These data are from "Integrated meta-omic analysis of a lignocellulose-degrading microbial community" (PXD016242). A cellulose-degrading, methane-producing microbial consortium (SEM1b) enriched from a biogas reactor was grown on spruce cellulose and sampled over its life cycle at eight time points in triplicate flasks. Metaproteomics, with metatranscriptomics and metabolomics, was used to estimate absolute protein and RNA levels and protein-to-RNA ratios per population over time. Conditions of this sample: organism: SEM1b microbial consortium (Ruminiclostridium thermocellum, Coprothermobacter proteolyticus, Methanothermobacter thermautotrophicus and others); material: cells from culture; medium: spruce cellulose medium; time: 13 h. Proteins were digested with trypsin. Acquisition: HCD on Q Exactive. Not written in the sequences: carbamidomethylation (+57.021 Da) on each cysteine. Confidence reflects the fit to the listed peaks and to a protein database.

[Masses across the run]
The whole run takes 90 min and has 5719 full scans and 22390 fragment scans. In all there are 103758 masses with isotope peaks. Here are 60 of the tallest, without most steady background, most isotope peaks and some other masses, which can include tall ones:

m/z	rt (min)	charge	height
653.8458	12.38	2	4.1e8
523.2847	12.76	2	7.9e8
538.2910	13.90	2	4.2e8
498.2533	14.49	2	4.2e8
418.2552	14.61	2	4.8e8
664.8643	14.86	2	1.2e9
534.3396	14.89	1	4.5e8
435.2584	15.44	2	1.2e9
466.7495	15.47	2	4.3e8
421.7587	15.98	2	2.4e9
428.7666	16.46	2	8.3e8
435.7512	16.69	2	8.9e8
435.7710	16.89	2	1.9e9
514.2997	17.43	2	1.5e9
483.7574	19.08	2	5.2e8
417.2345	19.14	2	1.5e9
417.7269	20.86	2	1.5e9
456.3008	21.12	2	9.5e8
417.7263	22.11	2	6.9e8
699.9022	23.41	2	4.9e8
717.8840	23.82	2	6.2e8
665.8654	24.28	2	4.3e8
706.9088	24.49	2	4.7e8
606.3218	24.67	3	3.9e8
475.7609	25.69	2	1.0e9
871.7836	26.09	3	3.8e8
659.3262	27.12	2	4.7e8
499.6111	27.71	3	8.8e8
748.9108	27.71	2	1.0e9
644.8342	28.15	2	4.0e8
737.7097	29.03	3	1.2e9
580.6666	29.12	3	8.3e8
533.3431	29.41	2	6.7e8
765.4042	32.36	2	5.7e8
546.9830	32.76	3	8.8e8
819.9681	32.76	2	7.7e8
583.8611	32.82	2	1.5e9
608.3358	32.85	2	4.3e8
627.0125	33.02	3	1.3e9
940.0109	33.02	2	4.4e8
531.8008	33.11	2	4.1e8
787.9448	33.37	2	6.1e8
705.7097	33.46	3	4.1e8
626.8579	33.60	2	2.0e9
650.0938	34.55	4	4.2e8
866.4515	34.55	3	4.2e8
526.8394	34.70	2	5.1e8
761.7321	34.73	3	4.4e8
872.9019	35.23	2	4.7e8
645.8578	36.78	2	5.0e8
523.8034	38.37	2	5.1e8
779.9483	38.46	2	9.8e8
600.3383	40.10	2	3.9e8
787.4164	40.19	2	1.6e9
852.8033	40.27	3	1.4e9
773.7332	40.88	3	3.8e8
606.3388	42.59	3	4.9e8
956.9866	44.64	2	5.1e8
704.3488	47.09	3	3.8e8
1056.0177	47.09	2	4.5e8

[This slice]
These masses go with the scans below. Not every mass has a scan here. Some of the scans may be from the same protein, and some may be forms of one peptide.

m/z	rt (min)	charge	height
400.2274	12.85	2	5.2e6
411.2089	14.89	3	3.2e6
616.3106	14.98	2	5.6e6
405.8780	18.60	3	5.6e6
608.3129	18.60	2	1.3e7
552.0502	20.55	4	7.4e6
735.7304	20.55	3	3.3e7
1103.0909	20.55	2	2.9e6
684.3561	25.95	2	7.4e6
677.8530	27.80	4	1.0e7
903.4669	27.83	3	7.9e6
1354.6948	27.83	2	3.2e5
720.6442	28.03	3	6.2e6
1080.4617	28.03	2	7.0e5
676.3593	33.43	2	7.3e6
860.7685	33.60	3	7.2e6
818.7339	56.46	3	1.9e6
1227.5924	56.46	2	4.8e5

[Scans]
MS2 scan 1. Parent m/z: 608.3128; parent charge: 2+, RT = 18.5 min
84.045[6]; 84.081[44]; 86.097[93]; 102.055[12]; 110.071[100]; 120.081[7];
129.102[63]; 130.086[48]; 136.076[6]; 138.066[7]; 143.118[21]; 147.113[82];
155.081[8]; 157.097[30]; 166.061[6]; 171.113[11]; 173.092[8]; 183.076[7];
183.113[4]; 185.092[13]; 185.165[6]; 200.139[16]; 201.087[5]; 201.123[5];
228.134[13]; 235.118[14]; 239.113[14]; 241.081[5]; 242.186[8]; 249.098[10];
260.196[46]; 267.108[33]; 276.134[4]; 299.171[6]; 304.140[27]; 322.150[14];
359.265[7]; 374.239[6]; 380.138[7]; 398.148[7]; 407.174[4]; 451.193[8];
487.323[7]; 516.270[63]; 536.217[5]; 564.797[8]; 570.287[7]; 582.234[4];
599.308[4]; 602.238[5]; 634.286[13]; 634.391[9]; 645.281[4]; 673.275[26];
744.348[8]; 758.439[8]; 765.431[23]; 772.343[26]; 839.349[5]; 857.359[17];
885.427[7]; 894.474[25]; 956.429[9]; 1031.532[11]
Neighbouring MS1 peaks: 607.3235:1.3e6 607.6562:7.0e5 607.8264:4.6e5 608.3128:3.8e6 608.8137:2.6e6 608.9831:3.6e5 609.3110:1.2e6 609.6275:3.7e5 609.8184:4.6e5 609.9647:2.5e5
Best hit: SPHEMFGAVLK - 0.99
Protein: Hydrogenase, Fe-only (Cthe_0342, A3DCA1, Acetivibrio thermocellus)
Peaks accounted for: y1 +K (147.11); y2 +L (260.20); y3 +V (359.27); y5 +GA (487.32); y6 +F (634.39); y7 +M (765.43); y8 +E (894.47); y9 +H (1031.53); y9(2+) (516.27); y10(2+) +P (564.80); b2 +SP (185.09); b3 +H (322.15); b4 +E (451.19); b5 +M (582.23); b8 +FGA (857.36); b9 +V (956.43); y1-18 (129.10); y1-17 (130.09); y2-18 (242.19); b3-18 (304.14); b8-18 (839.35); a2 (157.10); parent-18(2+) (599.31); int. AV-28 (143.12); int. AV (171.11); int. GAV (228.13); int. PH (235.12); int. HE-28 (239.11); int. HE-18 (249.10); int. HE (267.11); int. FGA (276.13); int. HEM-18 (380.14); int. HEM (398.15); int. MFGA (407.17); E-18 immonium (84.05); K-17 immonium (84.08); L/I immonium (86.10); E immonium (102.06); H immonium (110.07); F immonium (120.08)

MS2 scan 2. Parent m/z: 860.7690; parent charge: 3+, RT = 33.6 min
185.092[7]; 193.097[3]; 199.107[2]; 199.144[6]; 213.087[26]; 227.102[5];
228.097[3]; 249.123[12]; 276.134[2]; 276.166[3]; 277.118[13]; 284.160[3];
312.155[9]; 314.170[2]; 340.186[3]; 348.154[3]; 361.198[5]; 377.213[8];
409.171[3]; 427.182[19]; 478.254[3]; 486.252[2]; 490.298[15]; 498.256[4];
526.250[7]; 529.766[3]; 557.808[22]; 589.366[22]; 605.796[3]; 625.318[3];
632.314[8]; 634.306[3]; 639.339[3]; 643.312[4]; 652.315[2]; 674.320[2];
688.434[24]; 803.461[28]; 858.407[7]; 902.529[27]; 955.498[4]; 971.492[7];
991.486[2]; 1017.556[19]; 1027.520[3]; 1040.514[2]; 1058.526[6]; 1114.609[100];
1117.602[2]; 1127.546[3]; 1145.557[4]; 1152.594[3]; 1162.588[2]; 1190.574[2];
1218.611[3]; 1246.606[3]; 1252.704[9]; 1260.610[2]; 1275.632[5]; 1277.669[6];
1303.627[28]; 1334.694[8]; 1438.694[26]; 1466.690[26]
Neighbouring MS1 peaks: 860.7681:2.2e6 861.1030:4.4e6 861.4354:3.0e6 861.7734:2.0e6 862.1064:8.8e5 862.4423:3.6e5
Best hit: FEAQRPELSSTGYPDVDVVLTTR - 0.99
Protein: Hydrogenase, Fe-only (Cthe_0342, A3DCA1, Acetivibrio thermocellus)
Peaks accounted for: y2 +TR (276.17); y3 +T (377.21); y4 +L (490.30); y5 +V (589.37); y6 +V (688.43); y7 +D (803.46); y8 +V (902.53); y9 +D (1017.56); y10 +P (1114.61); y10(2+) (557.81); y11 +Y (1277.67); y11(2+) (639.34); y12 +G (1334.69); y21(2+) (1152.59); b2 +FE (277.12); b3 +A (348.15); b5 +QR (632.31); b7 +PE (858.41); b8 +L (971.49); b8(2+) (486.25); b9 +S (1058.53); b9(2+) (529.77); b10 +S (1145.56); b11 +T (1246.61); b12 +G (1303.63); b12(2+) (652.32); b13 +Y (1466.69); b9-18 (1040.51); b10-18 (1127.55); b12-18(2+) (643.31); a2 (249.12); a11 (1218.61); a12 (1275.63); a13 (1438.69); int. PD-28 (185.09); int. PE-28 (199.11); int. VV (199.14); int. PD (213.09); int. PE (227.10); int. PDV (312.16); int. VDV (314.17); int. PEL (340.19); int. STGY (409.17); int. PDVD (427.18); int. PDVDV (526.25); int. PDVDVV (625.32)

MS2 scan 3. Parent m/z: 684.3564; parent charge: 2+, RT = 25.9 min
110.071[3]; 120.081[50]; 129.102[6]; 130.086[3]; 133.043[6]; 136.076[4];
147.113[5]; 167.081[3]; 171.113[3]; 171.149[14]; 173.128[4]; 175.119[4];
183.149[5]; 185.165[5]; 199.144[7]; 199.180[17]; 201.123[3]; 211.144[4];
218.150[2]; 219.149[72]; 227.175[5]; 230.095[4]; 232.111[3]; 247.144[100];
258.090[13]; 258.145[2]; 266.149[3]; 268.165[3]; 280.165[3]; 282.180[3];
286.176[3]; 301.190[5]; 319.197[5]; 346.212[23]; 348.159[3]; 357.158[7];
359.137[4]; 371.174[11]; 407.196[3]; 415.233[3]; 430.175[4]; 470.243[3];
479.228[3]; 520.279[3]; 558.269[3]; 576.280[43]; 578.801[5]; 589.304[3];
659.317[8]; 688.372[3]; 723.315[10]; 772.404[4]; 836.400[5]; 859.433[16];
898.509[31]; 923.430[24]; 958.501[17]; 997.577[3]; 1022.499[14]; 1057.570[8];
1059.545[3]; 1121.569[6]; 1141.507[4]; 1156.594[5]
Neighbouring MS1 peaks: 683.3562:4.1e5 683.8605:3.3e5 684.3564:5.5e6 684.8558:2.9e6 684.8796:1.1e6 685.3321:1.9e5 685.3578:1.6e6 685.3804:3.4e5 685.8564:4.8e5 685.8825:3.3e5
Best hit: VFVVSIM(ox)PCTAK - 0.99
Protein: Hydrogenase, Fe-only (Cthe_0342, A3DCA1, Acetivibrio thermocellus)
Peaks accounted for: y1 +K (147.11); y2 +A (218.15); y3 +T (319.20); y4 +C (479.23); y5 +P (576.28); y6 +M(ox) (723.32); y7 +I (836.40); y8 +S (923.43); y9 +V (1022.50); y10 +V (1121.57); b2 +VF (247.14); b3 +V (346.21); y1-18 (129.10); y1-17 (130.09); y2-17 (201.12); y3-18 (301.19); y5-18 (558.27); y6-64 (659.32); y7-64 (772.40); y8-64 (859.43); y9-64 (958.50); y10-64 (1057.57); a2 (219.15); int. VV-28 (171.15); int. VV (199.14); int. PC-28 (230.10); int. PC (258.09); int. VVS-18 (268.17); int. VVS (286.18); int. SIM(ox) (348.16); int. PCT (359.14); int. PCTA (430.18); F immonium (120.08); C(cam) immonium (133.04)

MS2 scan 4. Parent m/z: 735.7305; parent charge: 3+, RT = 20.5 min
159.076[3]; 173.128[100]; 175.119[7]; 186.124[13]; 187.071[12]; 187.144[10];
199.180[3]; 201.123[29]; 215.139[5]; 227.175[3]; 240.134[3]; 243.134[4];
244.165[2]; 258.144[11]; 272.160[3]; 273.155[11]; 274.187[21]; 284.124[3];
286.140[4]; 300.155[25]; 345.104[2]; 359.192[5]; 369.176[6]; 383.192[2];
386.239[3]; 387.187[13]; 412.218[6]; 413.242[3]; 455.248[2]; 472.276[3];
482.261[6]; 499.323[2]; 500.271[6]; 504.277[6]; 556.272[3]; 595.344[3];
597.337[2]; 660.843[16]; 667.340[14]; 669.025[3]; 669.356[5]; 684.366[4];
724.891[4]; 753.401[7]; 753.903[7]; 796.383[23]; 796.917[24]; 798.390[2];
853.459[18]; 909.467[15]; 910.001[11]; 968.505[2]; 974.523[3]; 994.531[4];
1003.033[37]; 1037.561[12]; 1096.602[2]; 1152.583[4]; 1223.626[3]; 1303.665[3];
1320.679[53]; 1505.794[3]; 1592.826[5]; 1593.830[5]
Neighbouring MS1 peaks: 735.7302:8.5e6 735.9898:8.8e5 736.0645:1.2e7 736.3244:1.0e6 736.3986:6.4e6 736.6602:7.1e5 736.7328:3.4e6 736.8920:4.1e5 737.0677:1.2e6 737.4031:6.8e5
Best hit: TVGELLSGKPADKIEYTEVR - 0.99
Protein: Hydrogenase, Fe-only (Cthe_0342, A3DCA1, Acetivibrio thermocellus)
Peaks accounted for: y1 +R (175.12); y2 +V (274.19); y4 +TE (504.28); y5 +Y (667.34); y6 +E (796.38); y7 +I (909.47); y8 +K (1037.56); y9 +D (1152.58); y10 +A (1223.63); y11 +P (1320.68); y11(2+) (660.84); y12(2+) +K (724.89); y13 +G (1505.79); y13(2+) (753.40); y14 +S (1592.83); y14(2+) (796.92); y15(2+) +L (853.46); y16(2+) +L (910.00); y17(2+) +E (974.52); y18(2+) +G (1003.03); y18(3+) (669.03); b2 +TV (201.12); b3 +G (258.14); b4 +E (387.19); b5 +L (500.27); b3-18 (240.13); b4-18 (369.18); b5-18 (482.26); b6-18 (595.34); a2 (173.13); a4 (359.19); a5 (472.28); int. GE-28 (159.08); int. GK (186.12); int. GE (187.07); int. LL-28 (199.18); int. EL-28 (215.14); int. LL (227.18); int. EL (243.13); int. SGK (273.16); int. PAD (284.12); int. VGE (286.14); int. GEL (300.16); int. LSGK (386.24); int. KPAD (412.22); int. GELL (413.24); y18(3+) iso1 (669.36); y13(2+) iso1 (753.90); y14 iso1 (1593.83)

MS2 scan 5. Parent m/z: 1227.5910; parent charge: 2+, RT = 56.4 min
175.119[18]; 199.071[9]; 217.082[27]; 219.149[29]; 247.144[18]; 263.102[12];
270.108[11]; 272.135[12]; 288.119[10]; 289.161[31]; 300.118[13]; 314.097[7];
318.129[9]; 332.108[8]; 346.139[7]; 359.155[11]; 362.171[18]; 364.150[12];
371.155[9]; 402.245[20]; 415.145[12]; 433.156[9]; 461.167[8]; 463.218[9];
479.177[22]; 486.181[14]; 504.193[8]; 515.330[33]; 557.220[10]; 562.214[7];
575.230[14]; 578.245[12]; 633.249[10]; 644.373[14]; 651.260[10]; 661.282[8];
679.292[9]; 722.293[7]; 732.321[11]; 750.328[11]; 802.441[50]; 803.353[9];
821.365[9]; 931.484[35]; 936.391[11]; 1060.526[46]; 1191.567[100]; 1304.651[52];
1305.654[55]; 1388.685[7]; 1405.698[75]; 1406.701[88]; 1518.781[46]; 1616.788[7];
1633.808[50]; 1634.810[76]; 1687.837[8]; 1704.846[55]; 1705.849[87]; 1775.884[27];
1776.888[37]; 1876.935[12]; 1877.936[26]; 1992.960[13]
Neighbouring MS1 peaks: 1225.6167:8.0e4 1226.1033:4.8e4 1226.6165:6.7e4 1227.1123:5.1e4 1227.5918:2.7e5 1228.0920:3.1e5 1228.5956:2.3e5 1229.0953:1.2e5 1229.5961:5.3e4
Best hit: VFDTDTAADLTIMEEGTELINR - 0.99
Protein: Hydrogenase, Fe-only (Cthe_0342, A3DCA1, Acetivibrio thermocellus)
Peaks accounted for: y1 +R (175.12); y2 +N (289.16); y3 +I (402.25); y4 +L (515.33); y5 +E (644.37); y7 +GT (802.44); y8 +E (931.48); y9 +E (1060.53); y10 +M (1191.57); y11 +I (1304.65); y12 +T (1405.70); y13 +L (1518.78); y14 +D (1633.81); y15 +A (1704.85); y16 +A (1775.88); y17 +T (1876.94); b2 +VF (247.14); b3 +D (362.17); b4 +T (463.22); b5 +D (578.25); b6 +T (679.29); b7 +A (750.33); b8 +A (821.37); b9 +D (936.39); y2-17 (272.14); y14-17 (1616.79); b6-18 (661.28); b7-18 (732.32); b8-18 (803.35); a2 (219.15); int. DT-18 (199.07); int. DT (217.08); int. FD (263.10); int. DTA-18 (270.11); int. DTA (288.12); int. TDT-18 (300.12); int. DTD-18 (314.10); int. TDT (318.13); int. DTD (332.11); int. FDT-18 (346.14); int. DTAA (359.16); int. FDT (364.15); int. DTDT (433.16); int. FDTD (479.18); y11 iso1 (1305.65); y12 iso1 (1406.70); y14 iso1 (1634.81); y15 iso1 (1705.85); y16 iso1 (1776.89); y17 iso1 (1877.94)

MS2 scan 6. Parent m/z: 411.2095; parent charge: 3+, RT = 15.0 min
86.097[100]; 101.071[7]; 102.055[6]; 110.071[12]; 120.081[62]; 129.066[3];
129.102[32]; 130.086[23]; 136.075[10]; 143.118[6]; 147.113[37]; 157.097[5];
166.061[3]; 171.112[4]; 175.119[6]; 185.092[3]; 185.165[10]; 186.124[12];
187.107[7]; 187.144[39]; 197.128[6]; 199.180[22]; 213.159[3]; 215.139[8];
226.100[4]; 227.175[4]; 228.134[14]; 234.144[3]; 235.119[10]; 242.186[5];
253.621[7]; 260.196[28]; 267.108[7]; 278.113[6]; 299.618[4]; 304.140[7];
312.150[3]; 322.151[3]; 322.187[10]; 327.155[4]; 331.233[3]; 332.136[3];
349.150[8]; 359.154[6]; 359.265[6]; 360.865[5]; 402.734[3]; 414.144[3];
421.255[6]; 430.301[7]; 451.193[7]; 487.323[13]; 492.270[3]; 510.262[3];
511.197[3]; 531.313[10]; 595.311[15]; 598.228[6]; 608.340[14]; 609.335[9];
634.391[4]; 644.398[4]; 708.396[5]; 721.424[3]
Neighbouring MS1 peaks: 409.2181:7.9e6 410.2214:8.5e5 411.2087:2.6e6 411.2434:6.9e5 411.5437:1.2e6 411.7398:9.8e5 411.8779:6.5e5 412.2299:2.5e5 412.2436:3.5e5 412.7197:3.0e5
Against scan 1, this peptide measures about 16.00 Da heavier. The peaks in common include that scan's b2, b3, b4, y1, y2, y3, y5 and y6. Moved by the same mass: that scan's b5 to 598.23.
Best hit: SPHEM(ox)FGAVLK - 0.99
Protein: Hydrogenase, Fe-only (Cthe_0342, A3DCA1, Acetivibrio thermocellus)
Peaks accounted for: y1 +K (147.11); y2 +L (260.20); y3 +V (359.27); y4 +A (430.30); y5 +G (487.32); y6 +F (634.39); b2 +SP (185.09); b3 +H (322.15); b4 +E (451.19); b4(2+) (226.10); b5 +M(ox) (598.23); b5(2+) (299.62); y1-18 (129.10); y1-17 (130.09); y2-18 (242.19); b3-18 (304.14); a2 (157.10); int. GA-28 (101.07); int. GA (129.07); int. AV-28 (143.12); int. AV (171.11); int. VL-28 (185.17); int. VL (213.16); int. GAV (228.13); int. PH (235.12); int. HE (267.11); int. HEM(ox) (414.14); int. PHEM(ox) (511.20); L/I immonium (86.10); E immonium (102.06); H immonium (110.07); F immonium (120.08)

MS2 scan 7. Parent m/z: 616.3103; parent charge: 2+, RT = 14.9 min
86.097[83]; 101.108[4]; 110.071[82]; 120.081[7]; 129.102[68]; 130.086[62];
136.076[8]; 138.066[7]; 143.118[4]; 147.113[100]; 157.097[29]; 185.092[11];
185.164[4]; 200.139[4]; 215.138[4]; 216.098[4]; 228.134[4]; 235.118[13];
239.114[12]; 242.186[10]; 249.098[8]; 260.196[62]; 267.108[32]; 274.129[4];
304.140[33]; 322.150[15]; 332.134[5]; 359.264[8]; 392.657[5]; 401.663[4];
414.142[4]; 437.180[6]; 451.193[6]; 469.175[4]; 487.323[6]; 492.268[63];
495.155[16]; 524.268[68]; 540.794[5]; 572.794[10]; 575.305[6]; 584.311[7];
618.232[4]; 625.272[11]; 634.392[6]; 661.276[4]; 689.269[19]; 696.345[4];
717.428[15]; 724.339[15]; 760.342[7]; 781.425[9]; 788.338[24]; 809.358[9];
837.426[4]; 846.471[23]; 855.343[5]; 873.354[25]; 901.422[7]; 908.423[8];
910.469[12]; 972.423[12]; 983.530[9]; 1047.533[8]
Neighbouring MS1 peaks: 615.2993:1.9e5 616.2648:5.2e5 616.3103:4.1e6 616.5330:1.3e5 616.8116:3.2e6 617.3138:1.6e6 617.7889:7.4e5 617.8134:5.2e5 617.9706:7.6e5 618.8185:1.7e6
Same neutral mass as scan 6, at another charge and at about the same time. Recurring here: that scan's b2, b3, b4, y1, y2, y3, y5 and y6.
Best hit: SPHEM(ox)FGAVLK - 0.99
Protein: Hydrogenase, Fe-only (Cthe_0342, A3DCA1, Acetivibrio thermocellus)
Peaks accounted for: y1 +K (147.11); y2 +L (260.20); y3 +V (359.26); y5 +GA (487.32); y6 +F (634.39); y7 +M(ox) (781.43); y8 +E (910.47); y9 +H (1047.53); y9(2+) (524.27); y10(2+) +P (572.79); b2 +SP (185.09); b3 +H (322.15); b4 +E (451.19); b7(2+) +M(ox)FG (401.66); b8 +A (873.35); b8(2+) (437.18); b9 +V (972.42); y1-18 (129.10); y1-17 (130.09); y2-18 (242.19); y7-64 (717.43); y8-64 (846.47); y9-64 (983.53); y9-64(2+) (492.27); y10-64(2+) (540.79); b3-18 (304.14); b7-18(2+) (392.66); b8-64 (809.36); b8-18 (855.34); b9-64 (908.42); a2 (157.10); parent-64(2+) (584.31); int. GAV (228.13); int. PH (235.12); int. HE-28 (239.11); int. HE-18 (249.10); int. HE (267.11); int. HEM(ox) (414.14); L/I immonium (86.10); K immonium (101.11); H immonium (110.07); F immonium (120.08)

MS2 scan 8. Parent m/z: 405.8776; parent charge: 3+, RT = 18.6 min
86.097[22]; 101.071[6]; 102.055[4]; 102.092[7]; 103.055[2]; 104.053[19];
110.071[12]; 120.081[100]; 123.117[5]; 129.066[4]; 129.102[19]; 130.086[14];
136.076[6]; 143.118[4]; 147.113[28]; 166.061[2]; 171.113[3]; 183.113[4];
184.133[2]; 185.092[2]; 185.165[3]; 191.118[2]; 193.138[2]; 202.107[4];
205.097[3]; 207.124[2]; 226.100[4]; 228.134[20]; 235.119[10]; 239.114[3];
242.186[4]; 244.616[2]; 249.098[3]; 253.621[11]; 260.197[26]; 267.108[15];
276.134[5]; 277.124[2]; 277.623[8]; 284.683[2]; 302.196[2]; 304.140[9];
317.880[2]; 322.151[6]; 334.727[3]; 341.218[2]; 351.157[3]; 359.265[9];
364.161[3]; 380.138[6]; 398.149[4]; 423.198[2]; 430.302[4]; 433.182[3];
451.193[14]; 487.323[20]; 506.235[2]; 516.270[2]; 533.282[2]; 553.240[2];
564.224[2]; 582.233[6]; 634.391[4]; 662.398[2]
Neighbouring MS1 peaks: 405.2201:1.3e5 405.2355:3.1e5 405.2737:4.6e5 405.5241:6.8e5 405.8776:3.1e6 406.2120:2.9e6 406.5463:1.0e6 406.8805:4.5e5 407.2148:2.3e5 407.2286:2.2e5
The same neutral mass as scan 1, at another charge and at about the same time. Shared peaks include that scan's b4, b5, y1, y2, y3, y5, y6 and y9(2+).
Best hit: SPHEMFGAVLK - 0.99
Protein: Hydrogenase, Fe-only (Cthe_0342, A3DCA1, Acetivibrio thermocellus)
Peaks accounted for: y1 +K (147.11); y2 +L (260.20); y3 +V (359.27); y4 +A (430.30); y5 +G (487.32); y6 +F (634.39); y9(2+) +HEM (516.27); b2 +SP (185.09); b3 +H (322.15); b4 +E (451.19); b4(2+) (226.10); b5 +M (582.23); y1-18 (129.10); y1-17 (130.09); y2-18 (242.19); b3-18 (304.14); b4-18 (433.18); b5-18 (564.22); a4 (423.20); int. GA-28 (101.07); int. GA (129.07); int. AV-28 (143.12); int. AV (171.11); int. FG (205.10); int. PH-28 (207.12); int. GAV (228.13); int. PH (235.12); int. HE-28 (239.11); int. HE-18 (249.10); int. HE (267.11); int. FGA (276.13); int. GAVL (341.22); int. PHE (364.16); int. HEM-18 (380.14); int. HEM (398.15); L/I immonium (86.10); E immonium (102.06); M immonium (104.05); H immonium (110.07); F immonium (120.08)

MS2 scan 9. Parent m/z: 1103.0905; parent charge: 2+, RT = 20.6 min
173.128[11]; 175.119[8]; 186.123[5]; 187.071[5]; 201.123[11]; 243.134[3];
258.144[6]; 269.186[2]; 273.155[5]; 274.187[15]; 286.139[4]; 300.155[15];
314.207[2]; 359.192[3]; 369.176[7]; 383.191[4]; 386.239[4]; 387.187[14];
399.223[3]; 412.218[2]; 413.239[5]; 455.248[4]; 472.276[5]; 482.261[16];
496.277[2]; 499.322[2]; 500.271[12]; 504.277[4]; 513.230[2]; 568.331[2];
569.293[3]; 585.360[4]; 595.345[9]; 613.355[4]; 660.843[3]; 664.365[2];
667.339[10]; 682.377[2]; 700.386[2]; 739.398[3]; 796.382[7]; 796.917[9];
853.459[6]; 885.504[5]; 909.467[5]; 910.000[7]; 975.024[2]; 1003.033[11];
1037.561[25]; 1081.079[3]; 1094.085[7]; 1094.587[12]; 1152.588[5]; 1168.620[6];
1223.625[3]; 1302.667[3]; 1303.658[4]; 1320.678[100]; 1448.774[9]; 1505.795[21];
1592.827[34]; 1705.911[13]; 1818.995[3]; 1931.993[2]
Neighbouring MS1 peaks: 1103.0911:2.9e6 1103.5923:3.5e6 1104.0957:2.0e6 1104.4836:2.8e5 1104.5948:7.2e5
The same neutral mass as scan 4, in a different charge state and at about the same time. Recurring here: that scan's y11, y11(2+), y13, y14, y14(2+), y15(2+), y16(2+) and y18(2+).
Best hit: TVGELLSGKPADKIEYTEVR - 0.99
Protein: Hydrogenase, Fe-only (Cthe_0342, A3DCA1, Acetivibrio thermocellus)
Peaks accounted for: y1 +R (175.12); y2 +V (274.19); y4 +TE (504.28); y5 +Y (667.34); y6 +E (796.38); y7 +I (909.47); y8 +K (1037.56); y9 +D (1152.59); y10 +A (1223.63); y11 +P (1320.68); y11(2+) (660.84); y12 +K (1448.77); y13 +G (1505.80); y14 +S (1592.83); y14(2+) (796.92); y15 +L (1705.91); y15(2+) (853.46); y16 +L (1819.00); y16(2+) (910.00); y18(2+) +GE (1003.03); b2 +TV (201.12); b3 +G (258.14); b4 +E (387.19); b5 +L (500.27); b6 +L (613.36); b7 +S (700.39); b9 +GK (885.50); b12 +PAD (1168.62); b18 (1931.99); y11-18 (1302.67); y11-17 (1303.66); b4-18 (369.18); b5-18 (482.26); b6-18 (595.35); b7-18 (682.38); b8-18 (739.40); a2 (173.13); a4 (359.19); a5 (472.28); a6 (585.36); parent-18(2+) (1094.09); parent-17(2+) (1094.59); int. GK (186.12); int. GE (187.07); int. EL (243.13); int. SGK (273.16); int. VGE (286.14); int. GEL (300.16); int. LLS (314.21); int. LSGK (386.24); int. VGEL (399.22); int. KPAD (412.22); int. GELL (413.24)

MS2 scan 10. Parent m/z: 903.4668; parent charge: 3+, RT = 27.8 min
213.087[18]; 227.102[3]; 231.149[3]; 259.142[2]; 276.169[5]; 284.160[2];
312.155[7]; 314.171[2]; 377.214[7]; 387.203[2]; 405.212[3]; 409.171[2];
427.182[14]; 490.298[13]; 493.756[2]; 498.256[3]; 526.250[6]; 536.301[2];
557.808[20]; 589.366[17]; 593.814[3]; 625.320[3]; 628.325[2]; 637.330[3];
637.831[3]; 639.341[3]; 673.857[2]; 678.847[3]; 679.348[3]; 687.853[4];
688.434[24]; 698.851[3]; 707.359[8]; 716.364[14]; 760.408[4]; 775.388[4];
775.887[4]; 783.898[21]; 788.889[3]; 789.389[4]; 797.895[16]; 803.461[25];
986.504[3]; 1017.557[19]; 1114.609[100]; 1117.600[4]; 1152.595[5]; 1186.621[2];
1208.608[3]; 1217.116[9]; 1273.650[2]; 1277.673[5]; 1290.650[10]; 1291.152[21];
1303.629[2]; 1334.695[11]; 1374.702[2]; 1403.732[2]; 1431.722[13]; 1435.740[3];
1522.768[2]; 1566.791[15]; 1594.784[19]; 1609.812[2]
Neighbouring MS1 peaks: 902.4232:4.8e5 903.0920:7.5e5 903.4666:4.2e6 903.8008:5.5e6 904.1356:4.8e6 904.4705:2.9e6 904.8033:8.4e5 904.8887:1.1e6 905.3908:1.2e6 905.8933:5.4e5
Compared with scan 2, this peptide measures about 128.09 Da heavier. The peaks in common include that scan's y7, y9, y10, y10(2+), y11, y11(2+), y12 and y21(2+). Shifted by that mass, divided by the ion's charge: that scan's b2 to 405.21 (b3 here), b5 to 760.41 (b6 here), b7 to 986.50 (b8 here), b9 to 1186.62 (b10 here), b9(2+) to 593.81 (b10(2+) here).
Best hit: KFEAQRPELSSTGYPDVDVVLTTR - 0.99
Protein: Hydrogenase, Fe-only (Cthe_0342, A3DCA1, Acetivibrio thermocellus)
Peaks accounted for: y3 +TTR (377.21); y4 +L (490.30); y5 +V (589.37); y6 +V (688.43); y7 +D (803.46); y9 +DV (1017.56); y10 +P (1114.61); y10(2+) (557.81); y11 +Y (1277.67); y11(2+) (639.34); y12 +G (1334.70); y13 +T (1435.74); y14 +S (1522.77); y15 +S (1609.81); y21(2+) (1152.60); y23(2+) +FE (1290.65); b2 +KF (276.17); b3 +E (405.21); b6 +AQR (760.41); b8 +PE (986.50); b8(2+) (493.76); b10 +LS (1186.62); b10(2+) (593.81); b11 +S (1273.65); b11(2+) (637.33); b12 +T (1374.70); b12(2+) (687.85); b13 +G (1431.72); b13(2+) (716.36); b14 +Y (1594.78); b14(2+) (797.90); b22(2+) (1217.12); b2-17 (259.14); b3-18 (387.20); b11-18(2+) (628.33); b12-18(2+) (678.85); b13-18(2+) (707.36); b14-18(2+) (788.89); b14-17(2+) (789.39); b22-17(2+) (1208.61); a13 (1403.73); a14 (1566.79); int. PD (213.09); int. PE (227.10); int. PDV (312.16); int. VDV (314.17); int. STGY (409.17); int. PDVD (427.18); int. PDVDV (526.25); int. PDVDVV (625.32); b11(2+) iso1 (637.83); b12-18(2+) iso1 (679.35); y23(2+) iso1 (1291.15)

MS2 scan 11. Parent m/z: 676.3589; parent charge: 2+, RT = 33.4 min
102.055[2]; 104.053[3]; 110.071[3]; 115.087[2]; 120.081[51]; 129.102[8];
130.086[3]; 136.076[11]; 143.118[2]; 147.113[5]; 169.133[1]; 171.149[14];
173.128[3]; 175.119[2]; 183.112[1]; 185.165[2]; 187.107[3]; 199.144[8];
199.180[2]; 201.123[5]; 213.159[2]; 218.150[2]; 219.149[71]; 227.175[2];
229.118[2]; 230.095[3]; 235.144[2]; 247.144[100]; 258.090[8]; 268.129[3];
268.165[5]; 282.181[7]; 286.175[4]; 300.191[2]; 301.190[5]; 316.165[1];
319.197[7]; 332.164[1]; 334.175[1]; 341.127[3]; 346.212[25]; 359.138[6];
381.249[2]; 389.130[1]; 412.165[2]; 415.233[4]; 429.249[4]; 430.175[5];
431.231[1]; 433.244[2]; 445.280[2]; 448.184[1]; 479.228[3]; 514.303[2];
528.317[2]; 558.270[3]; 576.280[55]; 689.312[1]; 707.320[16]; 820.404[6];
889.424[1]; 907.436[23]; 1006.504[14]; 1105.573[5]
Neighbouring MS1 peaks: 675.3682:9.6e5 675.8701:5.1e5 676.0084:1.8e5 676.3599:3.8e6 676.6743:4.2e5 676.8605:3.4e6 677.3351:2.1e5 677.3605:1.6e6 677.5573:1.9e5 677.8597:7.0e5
Compared with scan 3, the neutral mass is about 16.00 Da lighter. Shared peaks include that scan's b2, b3, y1, y2, y3, y4 and y5. Shifted by that mass: scan 3's y6 to 707.32, y7 to 820.40, y8 to 907.44, y9 to 1006.50, y10 to 1105.57.
Best hit: VFVVSIMPCTAK - 0.99
Protein: Hydrogenase, Fe-only (Cthe_0342, A3DCA1, Acetivibrio thermocellus)
Peaks accounted for: y1 +K (147.11); y2 +A (218.15); y3 +T (319.20); y4 +C (479.23); y5 +P (576.28); y6 +M (707.32); y7 +I (820.40); y8 +S (907.44); y9 +V (1006.50); y10 +V (1105.57); b2 +VF (247.14); b3 +V (346.21); b4 +V (445.28); y1-18 (129.10); y1-17 (130.09); y2-17 (201.12); y3-18 (301.19); y5-18 (558.27); y6-18 (689.31); y8-18 (889.42); b5-18 (514.30); a2 (219.15); int. VV-28 (171.15); int. VS (187.11); int. VV (199.14); int. PC-28 (230.10); int. PC (258.09); int. VVS-18 (268.17); int. VSI-18 (282.18); int. VVS (286.18); int. VSI (300.19); int. SIM (332.16); int. PCT-18 (341.13); int. PCT (359.14); int. MPC (389.13); int. PCTA (430.18); int. VSIM (431.23); int. FVVS (433.24); M immonium (104.05); F immonium (120.08)

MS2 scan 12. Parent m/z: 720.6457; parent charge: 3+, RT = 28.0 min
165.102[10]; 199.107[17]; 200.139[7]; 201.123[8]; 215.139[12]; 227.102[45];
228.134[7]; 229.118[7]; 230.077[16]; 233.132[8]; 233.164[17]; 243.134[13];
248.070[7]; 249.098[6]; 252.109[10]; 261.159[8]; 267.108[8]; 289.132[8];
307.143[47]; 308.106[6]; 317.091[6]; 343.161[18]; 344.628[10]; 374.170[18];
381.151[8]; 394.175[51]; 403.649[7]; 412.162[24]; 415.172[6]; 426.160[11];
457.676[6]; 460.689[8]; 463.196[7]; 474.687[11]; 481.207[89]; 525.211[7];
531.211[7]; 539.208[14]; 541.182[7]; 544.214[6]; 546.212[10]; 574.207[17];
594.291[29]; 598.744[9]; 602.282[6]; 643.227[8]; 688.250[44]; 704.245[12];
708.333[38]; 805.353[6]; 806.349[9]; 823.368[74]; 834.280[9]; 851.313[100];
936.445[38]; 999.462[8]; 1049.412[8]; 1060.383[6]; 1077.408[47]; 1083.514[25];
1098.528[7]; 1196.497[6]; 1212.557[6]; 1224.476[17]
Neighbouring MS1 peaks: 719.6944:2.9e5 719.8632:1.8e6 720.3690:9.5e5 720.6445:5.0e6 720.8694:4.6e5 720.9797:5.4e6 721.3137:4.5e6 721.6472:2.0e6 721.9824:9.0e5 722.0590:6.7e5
Best hit: FCEHNYPEFLDNLSSCK - 0.99
Protein: Hydrogenase, Fe-only (Cthe_0342, A3DCA1, Acetivibrio thermocellus)
Peaks accounted for: y2 +CK (307.14); y3 +S (394.18); y4 +S (481.21); y5 +L (594.29); y6 +N (708.33); y7 +D (823.37); y8 +L (936.45); y9 +F (1083.51); y10 +E (1212.56); b2 +FC (308.11); b4 +EH (574.21); b5 +N (688.25); b5(2+) (344.63); b6 +Y (851.31); b6(2+) (426.16); b7(2+) +P (474.69); b8 +E (1077.41); b8(2+) (539.21); b9 +F (1224.48); y4-18 (463.20); y5-17(2+) (289.13); y7-18 (805.35); b6-17 (834.28); b8-17 (1060.38); a4 (546.21); a8 (1049.41); int. PE-28 (199.11); int. NL-28 (200.14); int. LS (201.12); int. PE (227.10); int. NL (228.13); int. LD (229.12); int. DN (230.08); int. FL-28 (233.16); int. SC (248.07); int. EH-18 (249.10); int. HN (252.11); int. FL (261.16); int. EH (267.11); int. LDN (343.16); int. PEF (374.17); int. EHN (381.15); int. HNY (415.17); int. CEHN (541.18); int. EHNY (544.21); int. PEFLD (602.28)

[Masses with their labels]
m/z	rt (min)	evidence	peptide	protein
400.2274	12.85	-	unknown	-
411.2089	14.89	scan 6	SPHEM(ox)FGAVLK	Hydrogenase, Fe-only (A3DCA1)
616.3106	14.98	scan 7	SPHEM(ox)FGAVLK	Hydrogenase, Fe-only (A3DCA1)
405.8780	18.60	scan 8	SPHEMFGAVLK	Hydrogenase, Fe-only (A3DCA1)
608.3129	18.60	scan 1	SPHEMFGAVLK	Hydrogenase, Fe-only (A3DCA1)
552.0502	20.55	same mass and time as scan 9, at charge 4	TVGELLSGKPADKIEYTEVR	Hydrogenase, Fe-only (A3DCA1)
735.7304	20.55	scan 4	TVGELLSGKPADKIEYTEVR	Hydrogenase, Fe-only (A3DCA1)
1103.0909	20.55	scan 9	TVGELLSGKPADKIEYTEVR	Hydrogenase, Fe-only (A3DCA1)
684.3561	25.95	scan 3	VFVVSIM(ox)PCTAK	Hydrogenase, Fe-only (A3DCA1)
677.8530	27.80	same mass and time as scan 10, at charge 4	KFEAQRPELSSTGYPDVDVVLTTR	Hydrogenase, Fe-only (A3DCA1)
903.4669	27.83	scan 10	KFEAQRPELSSTGYPDVDVVLTTR	Hydrogenase, Fe-only (A3DCA1)
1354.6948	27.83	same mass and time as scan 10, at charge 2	KFEAQRPELSSTGYPDVDVVLTTR	Hydrogenase, Fe-only (A3DCA1)
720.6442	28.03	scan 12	FCEHNYPEFLDNLSSCK	Hydrogenase, Fe-only (A3DCA1)
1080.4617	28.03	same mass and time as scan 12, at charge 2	FCEHNYPEFLDNLSSCK	Hydrogenase, Fe-only (A3DCA1)
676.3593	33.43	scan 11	VFVVSIMPCTAK	Hydrogenase, Fe-only (A3DCA1)
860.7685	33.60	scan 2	FEAQRPELSSTGYPDVDVVLTTR	Hydrogenase, Fe-only (A3DCA1)
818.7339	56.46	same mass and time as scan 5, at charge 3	VFDTDTAADLTIMEEGTELINR	Hydrogenase, Fe-only (A3DCA1)
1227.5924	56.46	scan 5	VFDTDTAADLTIMEEGTELINR	Hydrogenase, Fe-only (A3DCA1)

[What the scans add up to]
- Scans 1, 2, 3, 4, 5, 6, 7, 8, 9, 10, 11 and 12: 7 peptides of Hydrogenase, Fe-only (Cthe_0342, A3DCA1, Acetivibrio thermocellus). These scans cover residues 266-287, 307-334, 348-383 and 431-450 of its 582 residues.